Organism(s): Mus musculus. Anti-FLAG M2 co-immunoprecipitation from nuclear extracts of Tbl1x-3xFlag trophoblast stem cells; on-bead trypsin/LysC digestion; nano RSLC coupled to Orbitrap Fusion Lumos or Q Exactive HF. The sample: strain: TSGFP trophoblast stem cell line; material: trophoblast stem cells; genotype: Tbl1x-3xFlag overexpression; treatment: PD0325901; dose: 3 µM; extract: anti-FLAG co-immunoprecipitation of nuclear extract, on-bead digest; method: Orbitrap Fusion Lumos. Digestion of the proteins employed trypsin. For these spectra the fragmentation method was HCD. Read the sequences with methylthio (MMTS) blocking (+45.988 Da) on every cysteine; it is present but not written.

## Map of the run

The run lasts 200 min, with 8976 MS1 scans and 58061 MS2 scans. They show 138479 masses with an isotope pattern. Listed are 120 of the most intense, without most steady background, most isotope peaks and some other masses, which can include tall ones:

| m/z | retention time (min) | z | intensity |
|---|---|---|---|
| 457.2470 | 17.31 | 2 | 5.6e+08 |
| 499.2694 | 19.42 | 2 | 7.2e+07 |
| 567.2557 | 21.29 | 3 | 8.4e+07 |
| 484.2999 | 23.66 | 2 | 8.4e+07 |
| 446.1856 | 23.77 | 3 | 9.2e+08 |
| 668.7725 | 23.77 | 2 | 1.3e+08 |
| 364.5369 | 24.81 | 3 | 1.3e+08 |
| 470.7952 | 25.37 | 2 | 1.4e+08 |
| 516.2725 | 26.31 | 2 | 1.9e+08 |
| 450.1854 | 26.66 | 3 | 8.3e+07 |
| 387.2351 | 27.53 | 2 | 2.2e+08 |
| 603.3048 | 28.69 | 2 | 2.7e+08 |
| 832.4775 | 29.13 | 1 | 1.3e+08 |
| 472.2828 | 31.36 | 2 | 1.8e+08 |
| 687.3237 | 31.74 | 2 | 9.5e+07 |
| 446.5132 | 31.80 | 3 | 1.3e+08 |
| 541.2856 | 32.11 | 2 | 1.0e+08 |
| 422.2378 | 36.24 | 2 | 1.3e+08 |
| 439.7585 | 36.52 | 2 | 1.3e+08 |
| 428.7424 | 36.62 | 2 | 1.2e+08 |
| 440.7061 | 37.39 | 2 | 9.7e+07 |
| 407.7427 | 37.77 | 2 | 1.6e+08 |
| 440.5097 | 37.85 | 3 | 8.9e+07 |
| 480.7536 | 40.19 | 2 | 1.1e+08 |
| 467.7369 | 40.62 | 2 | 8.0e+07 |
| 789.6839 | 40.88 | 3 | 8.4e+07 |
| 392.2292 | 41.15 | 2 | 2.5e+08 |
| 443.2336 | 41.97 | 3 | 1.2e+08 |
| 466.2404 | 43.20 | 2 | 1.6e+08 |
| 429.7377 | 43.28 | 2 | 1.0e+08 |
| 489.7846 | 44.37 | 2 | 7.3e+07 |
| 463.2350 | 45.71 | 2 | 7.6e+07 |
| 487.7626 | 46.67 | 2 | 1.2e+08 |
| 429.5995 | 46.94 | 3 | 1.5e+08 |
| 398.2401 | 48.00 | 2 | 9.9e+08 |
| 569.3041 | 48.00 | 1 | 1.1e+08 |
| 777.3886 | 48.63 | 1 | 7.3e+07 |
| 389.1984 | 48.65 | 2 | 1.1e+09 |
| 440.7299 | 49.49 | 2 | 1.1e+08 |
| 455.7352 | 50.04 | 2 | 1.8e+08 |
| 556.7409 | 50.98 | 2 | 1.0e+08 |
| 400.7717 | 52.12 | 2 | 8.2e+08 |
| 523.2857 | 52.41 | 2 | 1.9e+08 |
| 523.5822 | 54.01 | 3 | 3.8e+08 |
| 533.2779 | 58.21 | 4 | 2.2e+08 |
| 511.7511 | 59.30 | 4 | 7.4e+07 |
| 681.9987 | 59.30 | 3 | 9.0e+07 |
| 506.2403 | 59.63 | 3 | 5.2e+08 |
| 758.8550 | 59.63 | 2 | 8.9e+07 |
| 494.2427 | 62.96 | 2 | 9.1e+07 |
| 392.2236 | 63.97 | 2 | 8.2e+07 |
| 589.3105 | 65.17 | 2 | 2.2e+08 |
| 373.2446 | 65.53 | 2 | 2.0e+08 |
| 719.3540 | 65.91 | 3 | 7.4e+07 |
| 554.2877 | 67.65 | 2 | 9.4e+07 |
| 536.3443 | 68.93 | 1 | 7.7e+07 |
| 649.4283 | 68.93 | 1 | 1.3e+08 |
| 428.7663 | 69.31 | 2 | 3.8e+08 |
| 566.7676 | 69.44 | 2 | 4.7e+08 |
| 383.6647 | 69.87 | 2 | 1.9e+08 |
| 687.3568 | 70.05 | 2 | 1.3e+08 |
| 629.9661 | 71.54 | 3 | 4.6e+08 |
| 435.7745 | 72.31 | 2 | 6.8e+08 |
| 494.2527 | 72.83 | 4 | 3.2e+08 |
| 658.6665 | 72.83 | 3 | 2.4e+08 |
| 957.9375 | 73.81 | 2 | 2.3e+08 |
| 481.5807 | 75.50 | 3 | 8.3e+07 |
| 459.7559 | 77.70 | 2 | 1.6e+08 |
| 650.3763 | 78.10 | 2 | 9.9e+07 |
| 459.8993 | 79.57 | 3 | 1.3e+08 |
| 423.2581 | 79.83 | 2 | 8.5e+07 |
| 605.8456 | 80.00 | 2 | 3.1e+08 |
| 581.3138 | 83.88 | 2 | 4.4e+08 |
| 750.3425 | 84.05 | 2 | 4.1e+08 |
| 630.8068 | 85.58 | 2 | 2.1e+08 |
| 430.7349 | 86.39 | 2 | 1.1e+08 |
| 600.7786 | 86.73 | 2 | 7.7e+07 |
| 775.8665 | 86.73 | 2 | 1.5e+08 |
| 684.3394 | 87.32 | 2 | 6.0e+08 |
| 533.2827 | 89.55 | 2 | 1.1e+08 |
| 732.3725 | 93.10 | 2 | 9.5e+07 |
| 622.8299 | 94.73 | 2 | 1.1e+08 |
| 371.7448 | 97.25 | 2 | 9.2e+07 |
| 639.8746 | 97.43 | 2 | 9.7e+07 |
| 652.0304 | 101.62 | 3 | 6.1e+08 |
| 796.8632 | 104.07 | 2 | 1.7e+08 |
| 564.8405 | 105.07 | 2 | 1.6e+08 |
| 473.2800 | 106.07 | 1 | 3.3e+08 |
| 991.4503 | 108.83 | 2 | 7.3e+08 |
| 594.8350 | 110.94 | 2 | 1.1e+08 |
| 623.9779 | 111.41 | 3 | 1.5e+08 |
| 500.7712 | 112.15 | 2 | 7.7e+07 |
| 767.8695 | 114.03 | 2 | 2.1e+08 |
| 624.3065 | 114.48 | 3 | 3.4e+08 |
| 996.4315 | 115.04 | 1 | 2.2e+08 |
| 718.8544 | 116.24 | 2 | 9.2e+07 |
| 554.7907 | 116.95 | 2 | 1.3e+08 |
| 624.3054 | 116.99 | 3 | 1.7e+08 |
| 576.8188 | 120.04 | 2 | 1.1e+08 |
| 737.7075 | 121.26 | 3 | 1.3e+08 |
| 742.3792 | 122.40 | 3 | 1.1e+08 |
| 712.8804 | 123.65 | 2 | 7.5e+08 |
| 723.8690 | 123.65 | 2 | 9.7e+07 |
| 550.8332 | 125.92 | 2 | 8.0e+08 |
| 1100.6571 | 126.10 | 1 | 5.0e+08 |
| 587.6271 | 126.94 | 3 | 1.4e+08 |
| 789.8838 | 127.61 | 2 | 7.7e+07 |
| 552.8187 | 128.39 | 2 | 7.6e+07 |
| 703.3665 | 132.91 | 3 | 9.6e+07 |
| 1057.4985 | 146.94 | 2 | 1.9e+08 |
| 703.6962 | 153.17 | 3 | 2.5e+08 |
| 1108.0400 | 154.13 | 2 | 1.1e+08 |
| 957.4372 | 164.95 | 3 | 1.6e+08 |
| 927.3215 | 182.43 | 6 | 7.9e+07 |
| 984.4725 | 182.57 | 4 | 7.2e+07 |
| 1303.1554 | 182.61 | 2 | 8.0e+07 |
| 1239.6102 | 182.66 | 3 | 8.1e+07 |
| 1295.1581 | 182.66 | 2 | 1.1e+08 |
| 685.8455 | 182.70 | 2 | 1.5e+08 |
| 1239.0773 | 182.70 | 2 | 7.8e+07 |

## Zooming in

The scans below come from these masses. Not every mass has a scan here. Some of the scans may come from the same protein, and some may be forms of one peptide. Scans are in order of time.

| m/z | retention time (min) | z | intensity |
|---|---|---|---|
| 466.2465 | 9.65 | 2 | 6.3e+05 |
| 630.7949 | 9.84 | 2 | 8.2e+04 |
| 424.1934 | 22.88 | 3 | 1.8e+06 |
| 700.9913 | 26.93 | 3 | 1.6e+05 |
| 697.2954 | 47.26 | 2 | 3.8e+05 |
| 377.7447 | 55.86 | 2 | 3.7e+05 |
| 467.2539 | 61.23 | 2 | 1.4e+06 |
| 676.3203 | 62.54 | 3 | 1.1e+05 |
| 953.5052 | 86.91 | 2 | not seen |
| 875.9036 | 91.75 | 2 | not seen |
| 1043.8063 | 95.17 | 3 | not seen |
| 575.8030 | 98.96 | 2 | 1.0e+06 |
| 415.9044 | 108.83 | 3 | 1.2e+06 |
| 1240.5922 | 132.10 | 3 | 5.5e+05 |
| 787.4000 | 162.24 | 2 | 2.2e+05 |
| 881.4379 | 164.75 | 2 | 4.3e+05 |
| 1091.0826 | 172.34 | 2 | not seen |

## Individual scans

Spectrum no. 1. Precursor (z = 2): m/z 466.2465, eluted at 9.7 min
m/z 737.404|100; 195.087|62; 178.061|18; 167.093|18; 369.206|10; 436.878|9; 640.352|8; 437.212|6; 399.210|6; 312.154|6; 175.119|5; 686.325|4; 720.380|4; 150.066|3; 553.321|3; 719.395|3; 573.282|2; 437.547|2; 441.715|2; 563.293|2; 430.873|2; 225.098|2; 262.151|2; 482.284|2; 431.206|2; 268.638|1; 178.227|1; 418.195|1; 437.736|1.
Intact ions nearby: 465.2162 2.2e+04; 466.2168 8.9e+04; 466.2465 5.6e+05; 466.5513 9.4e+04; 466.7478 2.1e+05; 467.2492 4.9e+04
Best candidate: GHPSAIGHR (confidence 0.99)
Protein: Proline/serine-rich coiled-coil protein 1 (Psrc1, Q9D0P7)
Assigned peaks:
ion	m/z
a2	167.093
y1	175.119
b2	195.087
y8^2	437.736
y4	482.284
y5	553.321
b6	563.293
y6	640.352
y7-18	719.395
y7-17	720.380
y7	737.404

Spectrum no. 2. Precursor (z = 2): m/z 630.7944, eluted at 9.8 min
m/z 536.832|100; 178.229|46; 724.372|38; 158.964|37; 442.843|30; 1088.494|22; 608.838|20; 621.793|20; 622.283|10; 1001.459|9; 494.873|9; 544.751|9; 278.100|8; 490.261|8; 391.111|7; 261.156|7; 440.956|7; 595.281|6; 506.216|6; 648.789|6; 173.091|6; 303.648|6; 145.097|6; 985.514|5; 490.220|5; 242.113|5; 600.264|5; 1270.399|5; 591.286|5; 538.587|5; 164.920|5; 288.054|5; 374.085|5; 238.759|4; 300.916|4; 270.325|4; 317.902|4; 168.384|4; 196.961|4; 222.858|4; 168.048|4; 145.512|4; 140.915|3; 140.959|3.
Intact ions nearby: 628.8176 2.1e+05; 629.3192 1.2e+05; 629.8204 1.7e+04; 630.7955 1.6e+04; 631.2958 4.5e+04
Best candidate: ATSCKPHTQNK (confidence 0.99)
Protein: Zinc finger MYM-type protein 4 (Zmym4, A2A791)
Assigned peaks:
ion	m/z
a2	145.097
b2	173.091
b3-18	242.113
y2	261.156
b4-18	391.111
y4	490.261
y9^2	544.751
y10^2	595.281
precursor-18^2	621.793
precursor-17^2	622.283
y6	724.372
y8	1001.459
y9	1088.494

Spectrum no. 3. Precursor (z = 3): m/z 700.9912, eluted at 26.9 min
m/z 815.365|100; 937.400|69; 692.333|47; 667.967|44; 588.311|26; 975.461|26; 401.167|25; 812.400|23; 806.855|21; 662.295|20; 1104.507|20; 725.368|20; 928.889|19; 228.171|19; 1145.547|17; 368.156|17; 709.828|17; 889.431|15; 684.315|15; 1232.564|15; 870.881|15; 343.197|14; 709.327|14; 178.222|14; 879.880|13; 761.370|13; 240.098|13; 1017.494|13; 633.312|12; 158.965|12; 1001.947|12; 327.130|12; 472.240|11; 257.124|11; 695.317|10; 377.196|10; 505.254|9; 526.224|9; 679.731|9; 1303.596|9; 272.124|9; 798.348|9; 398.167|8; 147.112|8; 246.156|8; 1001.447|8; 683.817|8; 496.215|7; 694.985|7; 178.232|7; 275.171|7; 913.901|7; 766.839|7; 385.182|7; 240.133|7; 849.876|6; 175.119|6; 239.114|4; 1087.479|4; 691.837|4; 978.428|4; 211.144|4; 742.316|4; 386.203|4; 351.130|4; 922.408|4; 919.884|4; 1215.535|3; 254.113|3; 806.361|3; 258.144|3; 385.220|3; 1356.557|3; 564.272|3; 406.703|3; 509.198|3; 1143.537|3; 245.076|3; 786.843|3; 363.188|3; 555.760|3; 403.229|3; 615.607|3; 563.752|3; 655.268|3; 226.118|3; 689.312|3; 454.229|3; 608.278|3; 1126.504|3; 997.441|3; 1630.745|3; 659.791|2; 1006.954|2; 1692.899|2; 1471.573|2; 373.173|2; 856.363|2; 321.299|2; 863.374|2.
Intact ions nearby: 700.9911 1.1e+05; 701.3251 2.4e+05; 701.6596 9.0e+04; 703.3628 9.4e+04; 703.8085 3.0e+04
Best candidate: VKDEPDNAQEYSHGQQQK (confidence 0.99)
Protein: Zinc finger MYM-type protein 4 (Zmym4, A2A791)
Assigned peaks:
ion	m/z
y1	147.112
b2-17	211.144
b2	228.171
int(DE)	245.076
int(QQ)	257.124
y2-17	258.144
y2	275.171
int(PDN)	327.130
b3	343.197
y6^2	363.188
int(KDE)	373.173
int(QQQ)	385.182
y3-18	385.220
y3-17	386.203
int(PDNA)	398.167
y3	403.229
y7^2	406.703
b4-18	454.229
b4	472.240
int(PDNAQ)	526.224
b10^2	563.752
y5	588.311
y10-17^2	608.278
int(PDNAQE)	655.268
y17^3	667.967
b6	684.315
precursor-18^3	694.985
precursor-17^3	695.317
y12^2	709.327
y12^2 M+1	709.828
y6	725.368
y13^2	766.839
y14-18^2	806.361
y14-17^2	806.855
y7	812.400
y14^2	815.365
b15^2	849.876
y15-18^2	870.881
y15^2	879.880
b16^2	913.901
y16-17^2	928.889
y16^2	937.400
y8	975.461
y17^2	1001.447
y17^2 M+1	1001.947
y9-17	1087.479
y9	1104.507
b10	1126.504
y10-17	1215.535
y10	1232.564
y11	1303.596

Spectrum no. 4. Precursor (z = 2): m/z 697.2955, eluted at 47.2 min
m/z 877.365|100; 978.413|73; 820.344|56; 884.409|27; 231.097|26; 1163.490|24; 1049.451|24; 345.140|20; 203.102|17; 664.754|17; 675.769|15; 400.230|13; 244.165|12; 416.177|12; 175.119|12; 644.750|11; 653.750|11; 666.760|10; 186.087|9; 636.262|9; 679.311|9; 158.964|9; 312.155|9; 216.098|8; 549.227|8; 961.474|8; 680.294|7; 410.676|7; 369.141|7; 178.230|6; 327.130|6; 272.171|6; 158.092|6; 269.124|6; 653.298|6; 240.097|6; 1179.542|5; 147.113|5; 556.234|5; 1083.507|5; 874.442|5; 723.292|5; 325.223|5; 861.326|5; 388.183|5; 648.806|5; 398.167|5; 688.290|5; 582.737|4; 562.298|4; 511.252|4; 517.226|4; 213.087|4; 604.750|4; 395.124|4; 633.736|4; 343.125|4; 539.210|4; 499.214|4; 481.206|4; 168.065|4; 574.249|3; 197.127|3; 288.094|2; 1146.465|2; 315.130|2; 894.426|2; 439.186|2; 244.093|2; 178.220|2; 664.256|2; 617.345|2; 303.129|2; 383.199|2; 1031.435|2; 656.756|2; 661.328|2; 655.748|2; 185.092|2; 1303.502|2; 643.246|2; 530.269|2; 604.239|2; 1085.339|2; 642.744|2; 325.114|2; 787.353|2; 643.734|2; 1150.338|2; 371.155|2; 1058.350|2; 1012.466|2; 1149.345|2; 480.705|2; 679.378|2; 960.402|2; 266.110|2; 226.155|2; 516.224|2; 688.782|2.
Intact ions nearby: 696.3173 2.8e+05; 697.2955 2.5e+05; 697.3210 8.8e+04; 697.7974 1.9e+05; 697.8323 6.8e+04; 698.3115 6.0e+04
Best candidate: TENATGPSSCPQR (confidence 0.99)
Protein: PHD finger protein 12 (Phf12, Q5SPL2)
Assigned peaks:
ion	m/z
y1-17	158.092
y1	175.119
int(PS)	185.092
int(NA)	186.087
a2	203.102
b2-18	213.087
int(EN-28)	216.098
b2	231.097
int(EN)	244.093
int(ENA)	315.130
b3-18	327.130
b3	345.140
a4	388.183
b4-18	398.167
y3	400.230
y7^2	410.676
b4	416.177
y8^2	439.186
y9-18^2	480.705
b5-18	499.214
y10-18^2	516.224
b5	517.226
y4	549.227
b6-18	556.234
b6	574.249
y5	636.262
precursor-18^2	688.290
precursor-17^2	688.782
y6	723.292
y7	820.344
y8	877.365
y9-18	960.402
y9	978.413
y10-18	1031.435
y10	1049.451
y11-17	1146.465
y11	1163.490
Apparently also in the isolation window: DPVAQPPPSDDTR, 2+, precursor 697.83. Ions: b3 312.155, b5 511.252, y7 787.353, y8 884.409, y9 1012.466, y10 1083.507

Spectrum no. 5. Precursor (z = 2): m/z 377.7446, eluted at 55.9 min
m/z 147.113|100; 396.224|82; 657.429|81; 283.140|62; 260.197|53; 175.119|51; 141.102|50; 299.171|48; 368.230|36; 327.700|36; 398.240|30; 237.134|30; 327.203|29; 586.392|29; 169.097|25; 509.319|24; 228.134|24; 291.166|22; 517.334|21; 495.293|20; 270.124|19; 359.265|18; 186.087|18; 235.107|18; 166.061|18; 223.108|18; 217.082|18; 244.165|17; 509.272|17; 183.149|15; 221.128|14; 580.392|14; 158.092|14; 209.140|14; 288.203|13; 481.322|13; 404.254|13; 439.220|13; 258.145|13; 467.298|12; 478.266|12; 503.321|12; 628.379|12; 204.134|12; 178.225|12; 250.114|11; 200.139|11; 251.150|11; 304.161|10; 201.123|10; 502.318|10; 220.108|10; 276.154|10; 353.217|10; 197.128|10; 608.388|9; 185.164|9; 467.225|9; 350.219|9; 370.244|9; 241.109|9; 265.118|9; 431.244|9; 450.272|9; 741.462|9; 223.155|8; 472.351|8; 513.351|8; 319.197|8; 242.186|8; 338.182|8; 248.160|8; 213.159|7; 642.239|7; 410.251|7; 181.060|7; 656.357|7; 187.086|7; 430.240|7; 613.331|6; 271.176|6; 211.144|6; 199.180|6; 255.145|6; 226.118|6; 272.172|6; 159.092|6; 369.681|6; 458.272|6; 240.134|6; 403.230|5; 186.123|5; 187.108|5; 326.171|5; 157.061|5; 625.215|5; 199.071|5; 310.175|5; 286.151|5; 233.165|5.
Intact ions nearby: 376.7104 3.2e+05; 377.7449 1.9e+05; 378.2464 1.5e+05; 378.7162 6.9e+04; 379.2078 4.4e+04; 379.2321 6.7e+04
Best candidate: PANLVLK (confidence 0.85)
Assigned peaks:
ion	m/z
a2	141.102
y1	147.113
b2	169.097
y2-18	242.186
a3	255.145
y2	260.197
b3	283.140
int(ANL)	299.171
int(NLV)	327.203
y3	359.265
a4	368.230
b4	396.224
int(ANLV)	398.240
a5	467.298
y4	472.351
b5-17	478.266
b5	495.293
y5	586.392
y6	657.429

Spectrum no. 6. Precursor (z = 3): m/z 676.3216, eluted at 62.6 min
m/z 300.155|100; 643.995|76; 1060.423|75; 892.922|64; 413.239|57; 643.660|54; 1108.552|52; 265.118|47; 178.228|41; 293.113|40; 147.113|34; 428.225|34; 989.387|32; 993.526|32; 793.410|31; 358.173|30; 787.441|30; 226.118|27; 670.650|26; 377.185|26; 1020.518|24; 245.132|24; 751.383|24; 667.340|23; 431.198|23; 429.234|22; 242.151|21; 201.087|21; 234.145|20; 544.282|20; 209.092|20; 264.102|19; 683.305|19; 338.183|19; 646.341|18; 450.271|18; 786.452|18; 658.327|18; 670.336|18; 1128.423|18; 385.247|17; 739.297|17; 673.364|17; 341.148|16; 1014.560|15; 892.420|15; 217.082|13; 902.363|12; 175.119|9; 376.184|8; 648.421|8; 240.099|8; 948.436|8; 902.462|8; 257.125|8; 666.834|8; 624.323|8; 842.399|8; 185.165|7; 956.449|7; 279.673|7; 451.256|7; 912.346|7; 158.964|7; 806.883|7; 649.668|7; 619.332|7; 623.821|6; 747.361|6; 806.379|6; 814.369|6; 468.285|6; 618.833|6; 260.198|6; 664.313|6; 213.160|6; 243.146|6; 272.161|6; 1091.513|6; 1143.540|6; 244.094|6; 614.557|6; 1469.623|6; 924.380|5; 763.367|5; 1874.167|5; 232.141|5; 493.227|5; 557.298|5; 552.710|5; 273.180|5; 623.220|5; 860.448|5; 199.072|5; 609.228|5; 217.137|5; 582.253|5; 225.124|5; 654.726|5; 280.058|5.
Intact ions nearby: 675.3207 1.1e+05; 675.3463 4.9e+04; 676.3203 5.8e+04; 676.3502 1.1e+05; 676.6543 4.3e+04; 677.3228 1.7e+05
Best candidate: RTTS(ph)PSSDTDLLDRPASK (confidence 0.85); RT(ph)TSPSSDTDLLDRPASK (confidence 0.05); RTT(ph)SPSSDTDLLDRPASK (confidence 0.05)
Protein: PHD finger protein 12 (Phf12, Q5SPL2)
Assigned peaks, taking the likeliest candidate:
ion	m/z
y1	147.113
y2	234.145
y5^2	279.673
b4-98	428.225
y8^2	450.271
precursor-98^3	643.660
precursor-98^3 M+1	643.995
precursor-17^3	670.650
y6	673.364
y14^2	751.383
y7	786.452
b8-98	814.369
b8	912.346
y9	1014.560
b10	1128.423
b11-98	1143.540
b13	1469.623

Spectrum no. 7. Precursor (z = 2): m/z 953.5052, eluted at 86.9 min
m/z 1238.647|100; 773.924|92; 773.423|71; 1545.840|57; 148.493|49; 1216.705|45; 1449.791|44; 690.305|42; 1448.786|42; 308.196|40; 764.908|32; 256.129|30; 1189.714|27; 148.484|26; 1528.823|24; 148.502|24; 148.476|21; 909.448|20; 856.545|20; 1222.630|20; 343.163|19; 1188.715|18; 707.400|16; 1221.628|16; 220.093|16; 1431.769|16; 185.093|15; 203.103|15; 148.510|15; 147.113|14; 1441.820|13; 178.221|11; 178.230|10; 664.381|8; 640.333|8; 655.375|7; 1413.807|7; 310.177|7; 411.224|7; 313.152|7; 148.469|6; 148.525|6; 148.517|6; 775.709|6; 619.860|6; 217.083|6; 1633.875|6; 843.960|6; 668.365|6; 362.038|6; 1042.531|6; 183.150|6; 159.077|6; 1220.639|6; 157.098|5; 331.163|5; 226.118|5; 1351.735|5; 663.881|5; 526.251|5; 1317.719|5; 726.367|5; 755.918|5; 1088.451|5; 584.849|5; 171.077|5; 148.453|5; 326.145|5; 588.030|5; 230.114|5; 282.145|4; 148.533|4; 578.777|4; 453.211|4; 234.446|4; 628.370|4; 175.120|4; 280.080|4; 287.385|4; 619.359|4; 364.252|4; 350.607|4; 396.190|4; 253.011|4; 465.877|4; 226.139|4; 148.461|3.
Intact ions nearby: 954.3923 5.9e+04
Best candidate: TTASPPIPVRPVPQSSASN (confidence 0.99)
Protein: Proline/serine-rich coiled-coil protein 1 (Psrc1, Q9D0P7)
Assigned peaks:
ion	m/z
int(AS)	159.077
b2-18	185.093
b2	203.103
y2	220.093
int(PQ)	226.118
b3-18	256.129
int(SPP)	282.145
int(PPI)	308.196
int(PQS)	313.152
b4-18	343.163
b7	668.365
y7	690.305
b15-18^2	755.918
y15-17^2	764.908
y15^2	773.423
y15^2 M+1	773.924
b17^2	843.960
y10	1042.531
a12	1188.715
a12 M+1	1189.714
b12	1216.705
y12-18	1220.639
y12-17	1221.628
y12-17 M+1	1222.630
y12	1238.647
y13	1351.735
y14-17	1431.769
b14	1441.820
y14	1448.786
y14 M+1	1449.791
y15	1545.840

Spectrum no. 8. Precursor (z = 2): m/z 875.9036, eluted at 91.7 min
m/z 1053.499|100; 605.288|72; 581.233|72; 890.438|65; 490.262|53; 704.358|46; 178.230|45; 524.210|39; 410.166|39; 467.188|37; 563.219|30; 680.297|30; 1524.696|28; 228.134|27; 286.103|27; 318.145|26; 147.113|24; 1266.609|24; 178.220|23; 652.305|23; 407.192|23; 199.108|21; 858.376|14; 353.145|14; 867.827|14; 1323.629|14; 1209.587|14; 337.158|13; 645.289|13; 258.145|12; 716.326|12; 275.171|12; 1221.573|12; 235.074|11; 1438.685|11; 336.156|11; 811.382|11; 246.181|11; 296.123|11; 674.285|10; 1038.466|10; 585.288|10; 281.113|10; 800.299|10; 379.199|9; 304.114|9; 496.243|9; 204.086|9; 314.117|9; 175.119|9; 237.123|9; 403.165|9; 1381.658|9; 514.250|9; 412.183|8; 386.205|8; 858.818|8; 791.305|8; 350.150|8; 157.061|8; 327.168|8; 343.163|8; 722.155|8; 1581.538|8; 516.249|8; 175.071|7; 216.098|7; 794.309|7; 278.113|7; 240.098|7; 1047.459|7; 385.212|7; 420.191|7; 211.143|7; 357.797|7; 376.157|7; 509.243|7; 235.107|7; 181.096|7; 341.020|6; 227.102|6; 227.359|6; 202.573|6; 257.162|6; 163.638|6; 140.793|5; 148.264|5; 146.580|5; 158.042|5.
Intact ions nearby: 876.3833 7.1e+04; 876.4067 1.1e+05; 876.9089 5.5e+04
Best candidate: EPSGGGGGVYWVDSQQK (confidence 0.99)
Protein: Exosome complex component RRP40 (Exosc3, Q7TQK4)
Assigned peaks:
ion	m/z
y1	147.113
a2	199.108
int(SQ)	216.098
b2	227.102
y2-18	257.162
y2-17	258.145
y2	275.171
b3-18	296.123
int(YW)	350.150
b4-18	353.145
y3-17	386.205
b5-18	410.166
b6-18	467.188
y4	490.262
b7-18	524.210
b8-18	581.233
y5	605.288
b9-18	680.297
y6	704.358
y16^2	811.382
y7	890.438
b11	1047.459
y8	1053.499
y10	1209.587
y11	1266.609
y12	1323.629
y15	1524.696

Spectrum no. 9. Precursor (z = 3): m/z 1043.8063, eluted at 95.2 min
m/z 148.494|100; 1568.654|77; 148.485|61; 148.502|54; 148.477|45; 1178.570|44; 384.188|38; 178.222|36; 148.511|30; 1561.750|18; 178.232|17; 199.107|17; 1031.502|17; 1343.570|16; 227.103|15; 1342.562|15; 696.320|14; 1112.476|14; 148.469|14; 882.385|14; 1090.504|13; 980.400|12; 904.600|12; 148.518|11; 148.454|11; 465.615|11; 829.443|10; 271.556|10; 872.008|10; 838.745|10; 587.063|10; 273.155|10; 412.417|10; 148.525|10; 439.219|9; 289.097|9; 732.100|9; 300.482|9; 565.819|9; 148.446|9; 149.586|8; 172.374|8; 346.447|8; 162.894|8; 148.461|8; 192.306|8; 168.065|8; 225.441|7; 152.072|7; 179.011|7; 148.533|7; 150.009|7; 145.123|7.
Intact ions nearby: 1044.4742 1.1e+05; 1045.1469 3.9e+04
Best candidate: TGSSTKPAVSDFPTGQPETETEADADAYEK (confidence 0.90)
Protein: Protein FAM204A (Fam204a, Q8C6C7)
Assigned peaks:
ion	m/z
int(PTGQ)	384.188
y3	439.219
y6	696.320
b9	829.443
y8	882.385
b11	1031.502
y10	1112.476
b12	1178.570
y12	1342.562
y12 M+1	1343.570
b16	1561.750
y14	1568.654

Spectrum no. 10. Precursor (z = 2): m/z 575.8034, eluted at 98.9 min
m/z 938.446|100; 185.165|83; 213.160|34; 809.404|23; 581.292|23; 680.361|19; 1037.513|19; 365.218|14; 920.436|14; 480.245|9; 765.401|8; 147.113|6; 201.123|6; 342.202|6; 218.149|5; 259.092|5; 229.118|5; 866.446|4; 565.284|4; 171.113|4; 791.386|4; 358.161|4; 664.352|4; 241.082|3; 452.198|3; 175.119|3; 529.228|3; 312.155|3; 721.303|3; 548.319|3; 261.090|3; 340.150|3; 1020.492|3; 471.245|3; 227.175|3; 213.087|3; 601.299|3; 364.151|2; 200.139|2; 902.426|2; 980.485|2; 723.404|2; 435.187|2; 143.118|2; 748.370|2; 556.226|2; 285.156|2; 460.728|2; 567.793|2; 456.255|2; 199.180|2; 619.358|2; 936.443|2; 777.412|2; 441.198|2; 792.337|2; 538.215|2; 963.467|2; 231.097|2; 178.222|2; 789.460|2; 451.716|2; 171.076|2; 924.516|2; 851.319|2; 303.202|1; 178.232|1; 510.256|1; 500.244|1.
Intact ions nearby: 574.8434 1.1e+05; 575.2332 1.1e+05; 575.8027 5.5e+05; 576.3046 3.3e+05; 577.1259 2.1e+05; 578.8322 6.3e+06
Best candidate: LGNTTVICGVK (confidence 0.90)
Protein: Exosome complex component RRP43 (Exosc8, Q9D753)
Assigned peaks:
ion	m/z
a2	143.118
y1	147.113
b2	171.113
b3	285.156
y3	303.202
y4	452.198
y10-18^2	510.256
y5	565.284
y6	664.352
y7-17	748.370
y7	765.401
y8	866.446
y9-17	963.467
y9	980.485
y10-17	1020.492
y10	1037.513

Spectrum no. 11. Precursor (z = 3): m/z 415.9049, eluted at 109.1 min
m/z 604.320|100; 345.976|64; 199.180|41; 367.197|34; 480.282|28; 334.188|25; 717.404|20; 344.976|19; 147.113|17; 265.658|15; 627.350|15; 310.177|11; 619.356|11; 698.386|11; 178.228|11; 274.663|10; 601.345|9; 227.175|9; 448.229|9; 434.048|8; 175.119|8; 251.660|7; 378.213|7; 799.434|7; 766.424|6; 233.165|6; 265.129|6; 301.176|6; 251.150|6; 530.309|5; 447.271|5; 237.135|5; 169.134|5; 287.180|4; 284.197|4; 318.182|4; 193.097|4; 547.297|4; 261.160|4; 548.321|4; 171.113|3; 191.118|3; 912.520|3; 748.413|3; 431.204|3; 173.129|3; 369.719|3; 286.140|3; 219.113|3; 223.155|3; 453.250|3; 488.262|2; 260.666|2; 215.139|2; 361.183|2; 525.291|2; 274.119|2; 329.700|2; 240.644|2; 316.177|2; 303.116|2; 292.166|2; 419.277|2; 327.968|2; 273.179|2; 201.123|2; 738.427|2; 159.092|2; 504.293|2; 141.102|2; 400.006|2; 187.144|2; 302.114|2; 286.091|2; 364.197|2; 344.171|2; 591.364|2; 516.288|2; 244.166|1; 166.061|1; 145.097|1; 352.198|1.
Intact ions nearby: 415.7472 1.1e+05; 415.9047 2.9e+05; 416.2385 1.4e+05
Best candidate: PVHLTAFLGYK (confidence 0.90)
Assigned peaks:
ion	m/z
y1	147.113
a2	169.134
y4^2	240.644
b5-18^2	265.658
b5^2	274.663
y2-18	292.166
b6-18^2	301.176
y2	310.177
b3-18	316.177
int(FLG)	318.182
b3	334.188
int(HLT)	352.198
y3	367.197
a4	419.277
b4	447.271
y4	480.282
y9-18^2	516.288
y9^2	525.291
b5-18	530.309
b5	548.321
a6	591.364
b6-18	601.345
b6	619.356
y5	627.350
y6	698.386
a7	738.427
b7-18	748.413
b7	766.424
y7	799.434
y8	912.520

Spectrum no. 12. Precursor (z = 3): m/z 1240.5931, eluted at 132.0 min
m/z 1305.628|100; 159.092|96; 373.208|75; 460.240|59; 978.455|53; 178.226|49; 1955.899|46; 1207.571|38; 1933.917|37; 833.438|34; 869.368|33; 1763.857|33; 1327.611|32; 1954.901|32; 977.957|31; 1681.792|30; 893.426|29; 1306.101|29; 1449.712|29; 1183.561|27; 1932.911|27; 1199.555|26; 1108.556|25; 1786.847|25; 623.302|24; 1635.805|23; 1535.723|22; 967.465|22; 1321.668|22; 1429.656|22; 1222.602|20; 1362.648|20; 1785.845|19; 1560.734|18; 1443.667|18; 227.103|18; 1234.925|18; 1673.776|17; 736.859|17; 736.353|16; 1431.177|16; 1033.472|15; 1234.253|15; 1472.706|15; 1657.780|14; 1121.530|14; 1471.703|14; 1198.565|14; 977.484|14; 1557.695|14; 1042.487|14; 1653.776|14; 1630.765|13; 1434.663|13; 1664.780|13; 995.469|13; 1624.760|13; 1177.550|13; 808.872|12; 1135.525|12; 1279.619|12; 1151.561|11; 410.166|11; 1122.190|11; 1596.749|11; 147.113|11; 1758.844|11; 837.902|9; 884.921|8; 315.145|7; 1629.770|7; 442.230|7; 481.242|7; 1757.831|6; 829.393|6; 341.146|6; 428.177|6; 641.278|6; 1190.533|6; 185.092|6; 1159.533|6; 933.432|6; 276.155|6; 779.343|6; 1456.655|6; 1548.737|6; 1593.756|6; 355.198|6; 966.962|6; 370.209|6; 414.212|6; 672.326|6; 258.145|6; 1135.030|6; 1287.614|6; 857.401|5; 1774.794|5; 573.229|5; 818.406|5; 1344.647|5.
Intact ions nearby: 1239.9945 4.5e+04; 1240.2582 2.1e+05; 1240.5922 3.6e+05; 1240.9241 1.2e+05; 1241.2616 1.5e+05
Best candidate: unassigned

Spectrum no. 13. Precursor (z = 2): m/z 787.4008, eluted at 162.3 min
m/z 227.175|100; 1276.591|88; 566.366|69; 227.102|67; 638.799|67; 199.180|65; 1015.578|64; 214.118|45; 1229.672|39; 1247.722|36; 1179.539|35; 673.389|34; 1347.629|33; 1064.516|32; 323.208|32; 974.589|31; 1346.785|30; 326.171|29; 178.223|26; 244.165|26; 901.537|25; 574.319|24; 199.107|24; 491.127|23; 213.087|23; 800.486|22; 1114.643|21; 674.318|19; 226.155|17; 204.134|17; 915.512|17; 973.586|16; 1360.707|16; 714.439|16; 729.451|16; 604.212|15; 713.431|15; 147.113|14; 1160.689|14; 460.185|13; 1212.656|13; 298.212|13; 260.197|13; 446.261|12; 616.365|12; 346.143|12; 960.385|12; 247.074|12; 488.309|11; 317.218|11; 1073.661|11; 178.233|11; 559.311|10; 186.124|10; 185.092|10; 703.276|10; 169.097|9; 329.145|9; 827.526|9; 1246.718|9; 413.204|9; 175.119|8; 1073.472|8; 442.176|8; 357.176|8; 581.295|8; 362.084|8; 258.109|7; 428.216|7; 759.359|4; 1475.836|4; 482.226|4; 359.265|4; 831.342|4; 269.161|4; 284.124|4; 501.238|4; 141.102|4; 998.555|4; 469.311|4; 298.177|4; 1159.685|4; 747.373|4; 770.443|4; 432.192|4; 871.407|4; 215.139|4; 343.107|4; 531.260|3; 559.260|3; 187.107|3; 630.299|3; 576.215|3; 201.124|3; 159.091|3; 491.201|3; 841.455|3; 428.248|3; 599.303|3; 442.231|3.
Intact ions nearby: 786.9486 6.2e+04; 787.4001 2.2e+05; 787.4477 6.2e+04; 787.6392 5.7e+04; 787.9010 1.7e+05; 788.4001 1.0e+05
Best candidate: LLAPDCEIVQELGK (confidence 0.99)
Protein: Exosome complex component RRP40 (Exosc3, Q7TQK4)
Assigned peaks:
ion	m/z
y1	147.113
y2-18	186.124
y2-17	187.107
a2	199.180
y2	204.134
b2	227.175
int(APD)	284.124
b3	298.212
y3	317.218
int(VQE)	357.176
int(PDC)	362.084
int(QELG)	428.216
y4-18	428.248
y4	446.261
int(PDCE)	491.127
int(CEIV)	491.201
y5	574.319
int(PDCEI)	604.212
y11^2	638.799
y6	673.389
y12^2	674.318
int(PDCEIV)	703.276
y8	915.512
y9	1064.516
y10	1179.539
y11	1276.591
y12	1347.629

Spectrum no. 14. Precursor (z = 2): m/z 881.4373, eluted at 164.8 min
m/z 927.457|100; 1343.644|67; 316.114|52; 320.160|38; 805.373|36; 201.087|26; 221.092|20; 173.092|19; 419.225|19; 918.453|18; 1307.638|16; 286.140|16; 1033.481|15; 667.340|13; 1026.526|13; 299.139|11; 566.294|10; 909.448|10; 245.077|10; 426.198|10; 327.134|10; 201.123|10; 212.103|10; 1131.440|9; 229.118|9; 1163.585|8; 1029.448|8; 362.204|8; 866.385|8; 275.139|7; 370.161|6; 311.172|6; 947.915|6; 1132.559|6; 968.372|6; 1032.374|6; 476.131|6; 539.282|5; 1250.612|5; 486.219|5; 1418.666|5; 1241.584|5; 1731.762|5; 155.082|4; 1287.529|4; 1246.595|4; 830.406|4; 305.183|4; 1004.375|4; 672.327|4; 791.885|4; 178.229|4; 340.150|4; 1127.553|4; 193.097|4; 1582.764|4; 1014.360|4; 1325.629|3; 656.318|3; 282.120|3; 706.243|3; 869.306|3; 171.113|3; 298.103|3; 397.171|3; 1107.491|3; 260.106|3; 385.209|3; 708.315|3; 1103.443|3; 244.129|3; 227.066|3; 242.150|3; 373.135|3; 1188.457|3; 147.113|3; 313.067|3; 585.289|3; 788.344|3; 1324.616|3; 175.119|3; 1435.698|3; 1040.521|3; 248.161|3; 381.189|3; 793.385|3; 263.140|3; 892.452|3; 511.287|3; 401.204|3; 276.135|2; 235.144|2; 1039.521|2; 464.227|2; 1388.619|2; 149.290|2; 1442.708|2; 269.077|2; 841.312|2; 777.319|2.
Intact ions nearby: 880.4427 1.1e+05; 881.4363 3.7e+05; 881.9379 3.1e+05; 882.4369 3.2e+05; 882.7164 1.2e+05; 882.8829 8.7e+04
Best candidate: GYVVPNVDLPPLCSSR (confidence 0.99)
Protein: Exosome complex component RRP43 (Exosc8, Q9D753)
Assigned peaks:
ion	m/z
y1	175.119
a2	193.097
b2	221.092
int(VPN)	311.172
b3	320.160
b4	419.225
int(PNVD)	426.198
int(PNVDL)	539.282
y12^2	672.327
y6	708.315
y7-17	788.344
y7	805.373
y8	918.453
y9	1033.481
y10	1132.559
y11	1246.595
y12-18	1325.629
y12	1343.644
y13	1442.708

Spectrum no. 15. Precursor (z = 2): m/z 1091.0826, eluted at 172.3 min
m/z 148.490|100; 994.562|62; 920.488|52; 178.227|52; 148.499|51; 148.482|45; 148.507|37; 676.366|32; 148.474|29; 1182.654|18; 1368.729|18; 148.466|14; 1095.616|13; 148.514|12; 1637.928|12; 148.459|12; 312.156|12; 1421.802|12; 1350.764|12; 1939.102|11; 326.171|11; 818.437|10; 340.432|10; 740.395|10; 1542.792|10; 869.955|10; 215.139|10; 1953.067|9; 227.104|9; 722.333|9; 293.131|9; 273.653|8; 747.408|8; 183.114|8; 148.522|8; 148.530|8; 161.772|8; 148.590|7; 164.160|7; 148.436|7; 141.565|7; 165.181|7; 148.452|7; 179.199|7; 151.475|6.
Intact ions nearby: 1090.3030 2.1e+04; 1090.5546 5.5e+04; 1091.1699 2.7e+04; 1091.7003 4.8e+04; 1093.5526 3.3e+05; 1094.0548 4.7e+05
Best candidate: DLLPTVSSWSTPPPSSLAGLR (confidence 0.90)
Protein: Proline/serine-rich coiled-coil protein 1 (Psrc1, Q9D0P7)
Assigned peaks:
ion	m/z
y13-17^2	676.366
y18^2	920.488
y10	994.562
y11	1095.616
y12	1182.654
y13	1368.729
y15	1542.792
y19	1953.067

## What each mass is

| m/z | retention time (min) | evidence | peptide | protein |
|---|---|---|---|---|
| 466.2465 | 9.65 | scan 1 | GHPSAIGHR | Psrc1 |
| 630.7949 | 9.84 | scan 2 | ATSCKPHTQNK | Zmym4 |
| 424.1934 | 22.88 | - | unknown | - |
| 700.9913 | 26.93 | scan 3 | VKDEPDNAQEYSHGQQQK | Zmym4 |
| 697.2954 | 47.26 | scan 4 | TENATGPSSCPQR | Phf12 |
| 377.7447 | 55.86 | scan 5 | PANLVLK | - |
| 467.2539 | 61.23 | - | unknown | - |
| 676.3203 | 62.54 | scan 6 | RTTS(ph)PSSDTDLLDRPASK (site uncertain) | Phf12 |
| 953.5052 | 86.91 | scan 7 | TTASPPIPVRPVPQSSASN | Psrc1 |
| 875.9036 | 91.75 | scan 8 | EPSGGGGGVYWVDSQQK | Exosc3 |
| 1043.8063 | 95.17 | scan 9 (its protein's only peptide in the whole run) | TGSSTKPAVSDFPTGQPETETEADADAYEK | Fam204a (rests on one peptide) |
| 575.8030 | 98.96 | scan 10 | LGNTTVICGVK | Exosc8 |
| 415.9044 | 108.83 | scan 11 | PVHLTAFLGYK | - |
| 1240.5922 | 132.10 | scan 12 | unknown | - |
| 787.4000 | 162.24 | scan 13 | LLAPDCEIVQELGK | Exosc3 |
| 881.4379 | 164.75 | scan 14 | GYVVPNVDLPPLCSSR | Exosc8 |
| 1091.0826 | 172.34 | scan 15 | DLLPTVSSWSTPPPSSLAGLR | Psrc1 |

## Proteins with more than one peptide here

- Scans 1, 7 and 15: 3 peptides of Proline/serine-rich coiled-coil protein 1 (Psrc1, Q9D0P7). These scans cover residues 128-148, 208-226 and 281-289 of its 329 residues.
- Scans 2 and 3: 2 peptides of Zinc finger MYM-type protein 4 (Zmym4, A2A791). These scans cover residues 272-289 and 957-967 of its 1549 residues.
- Scans 4 and 6: 2 peptides of PHD finger protein 12 (Phf12, Q5SPL2). These scans cover residues 128-145 and 603-615 of its 1003 residues.
- Scans 8 and 13: 2 peptides of Exosome complex component RRP40 (Exosc3, Q7TQK4). These scans cover residues 90-106 and 209-222 of its 274 residues.
- Scans 10 and 14: 2 peptides of Exosome complex component RRP43 (Exosc8, Q9D753). These scans cover residues 53-63 and 77-92 of its 276 residues.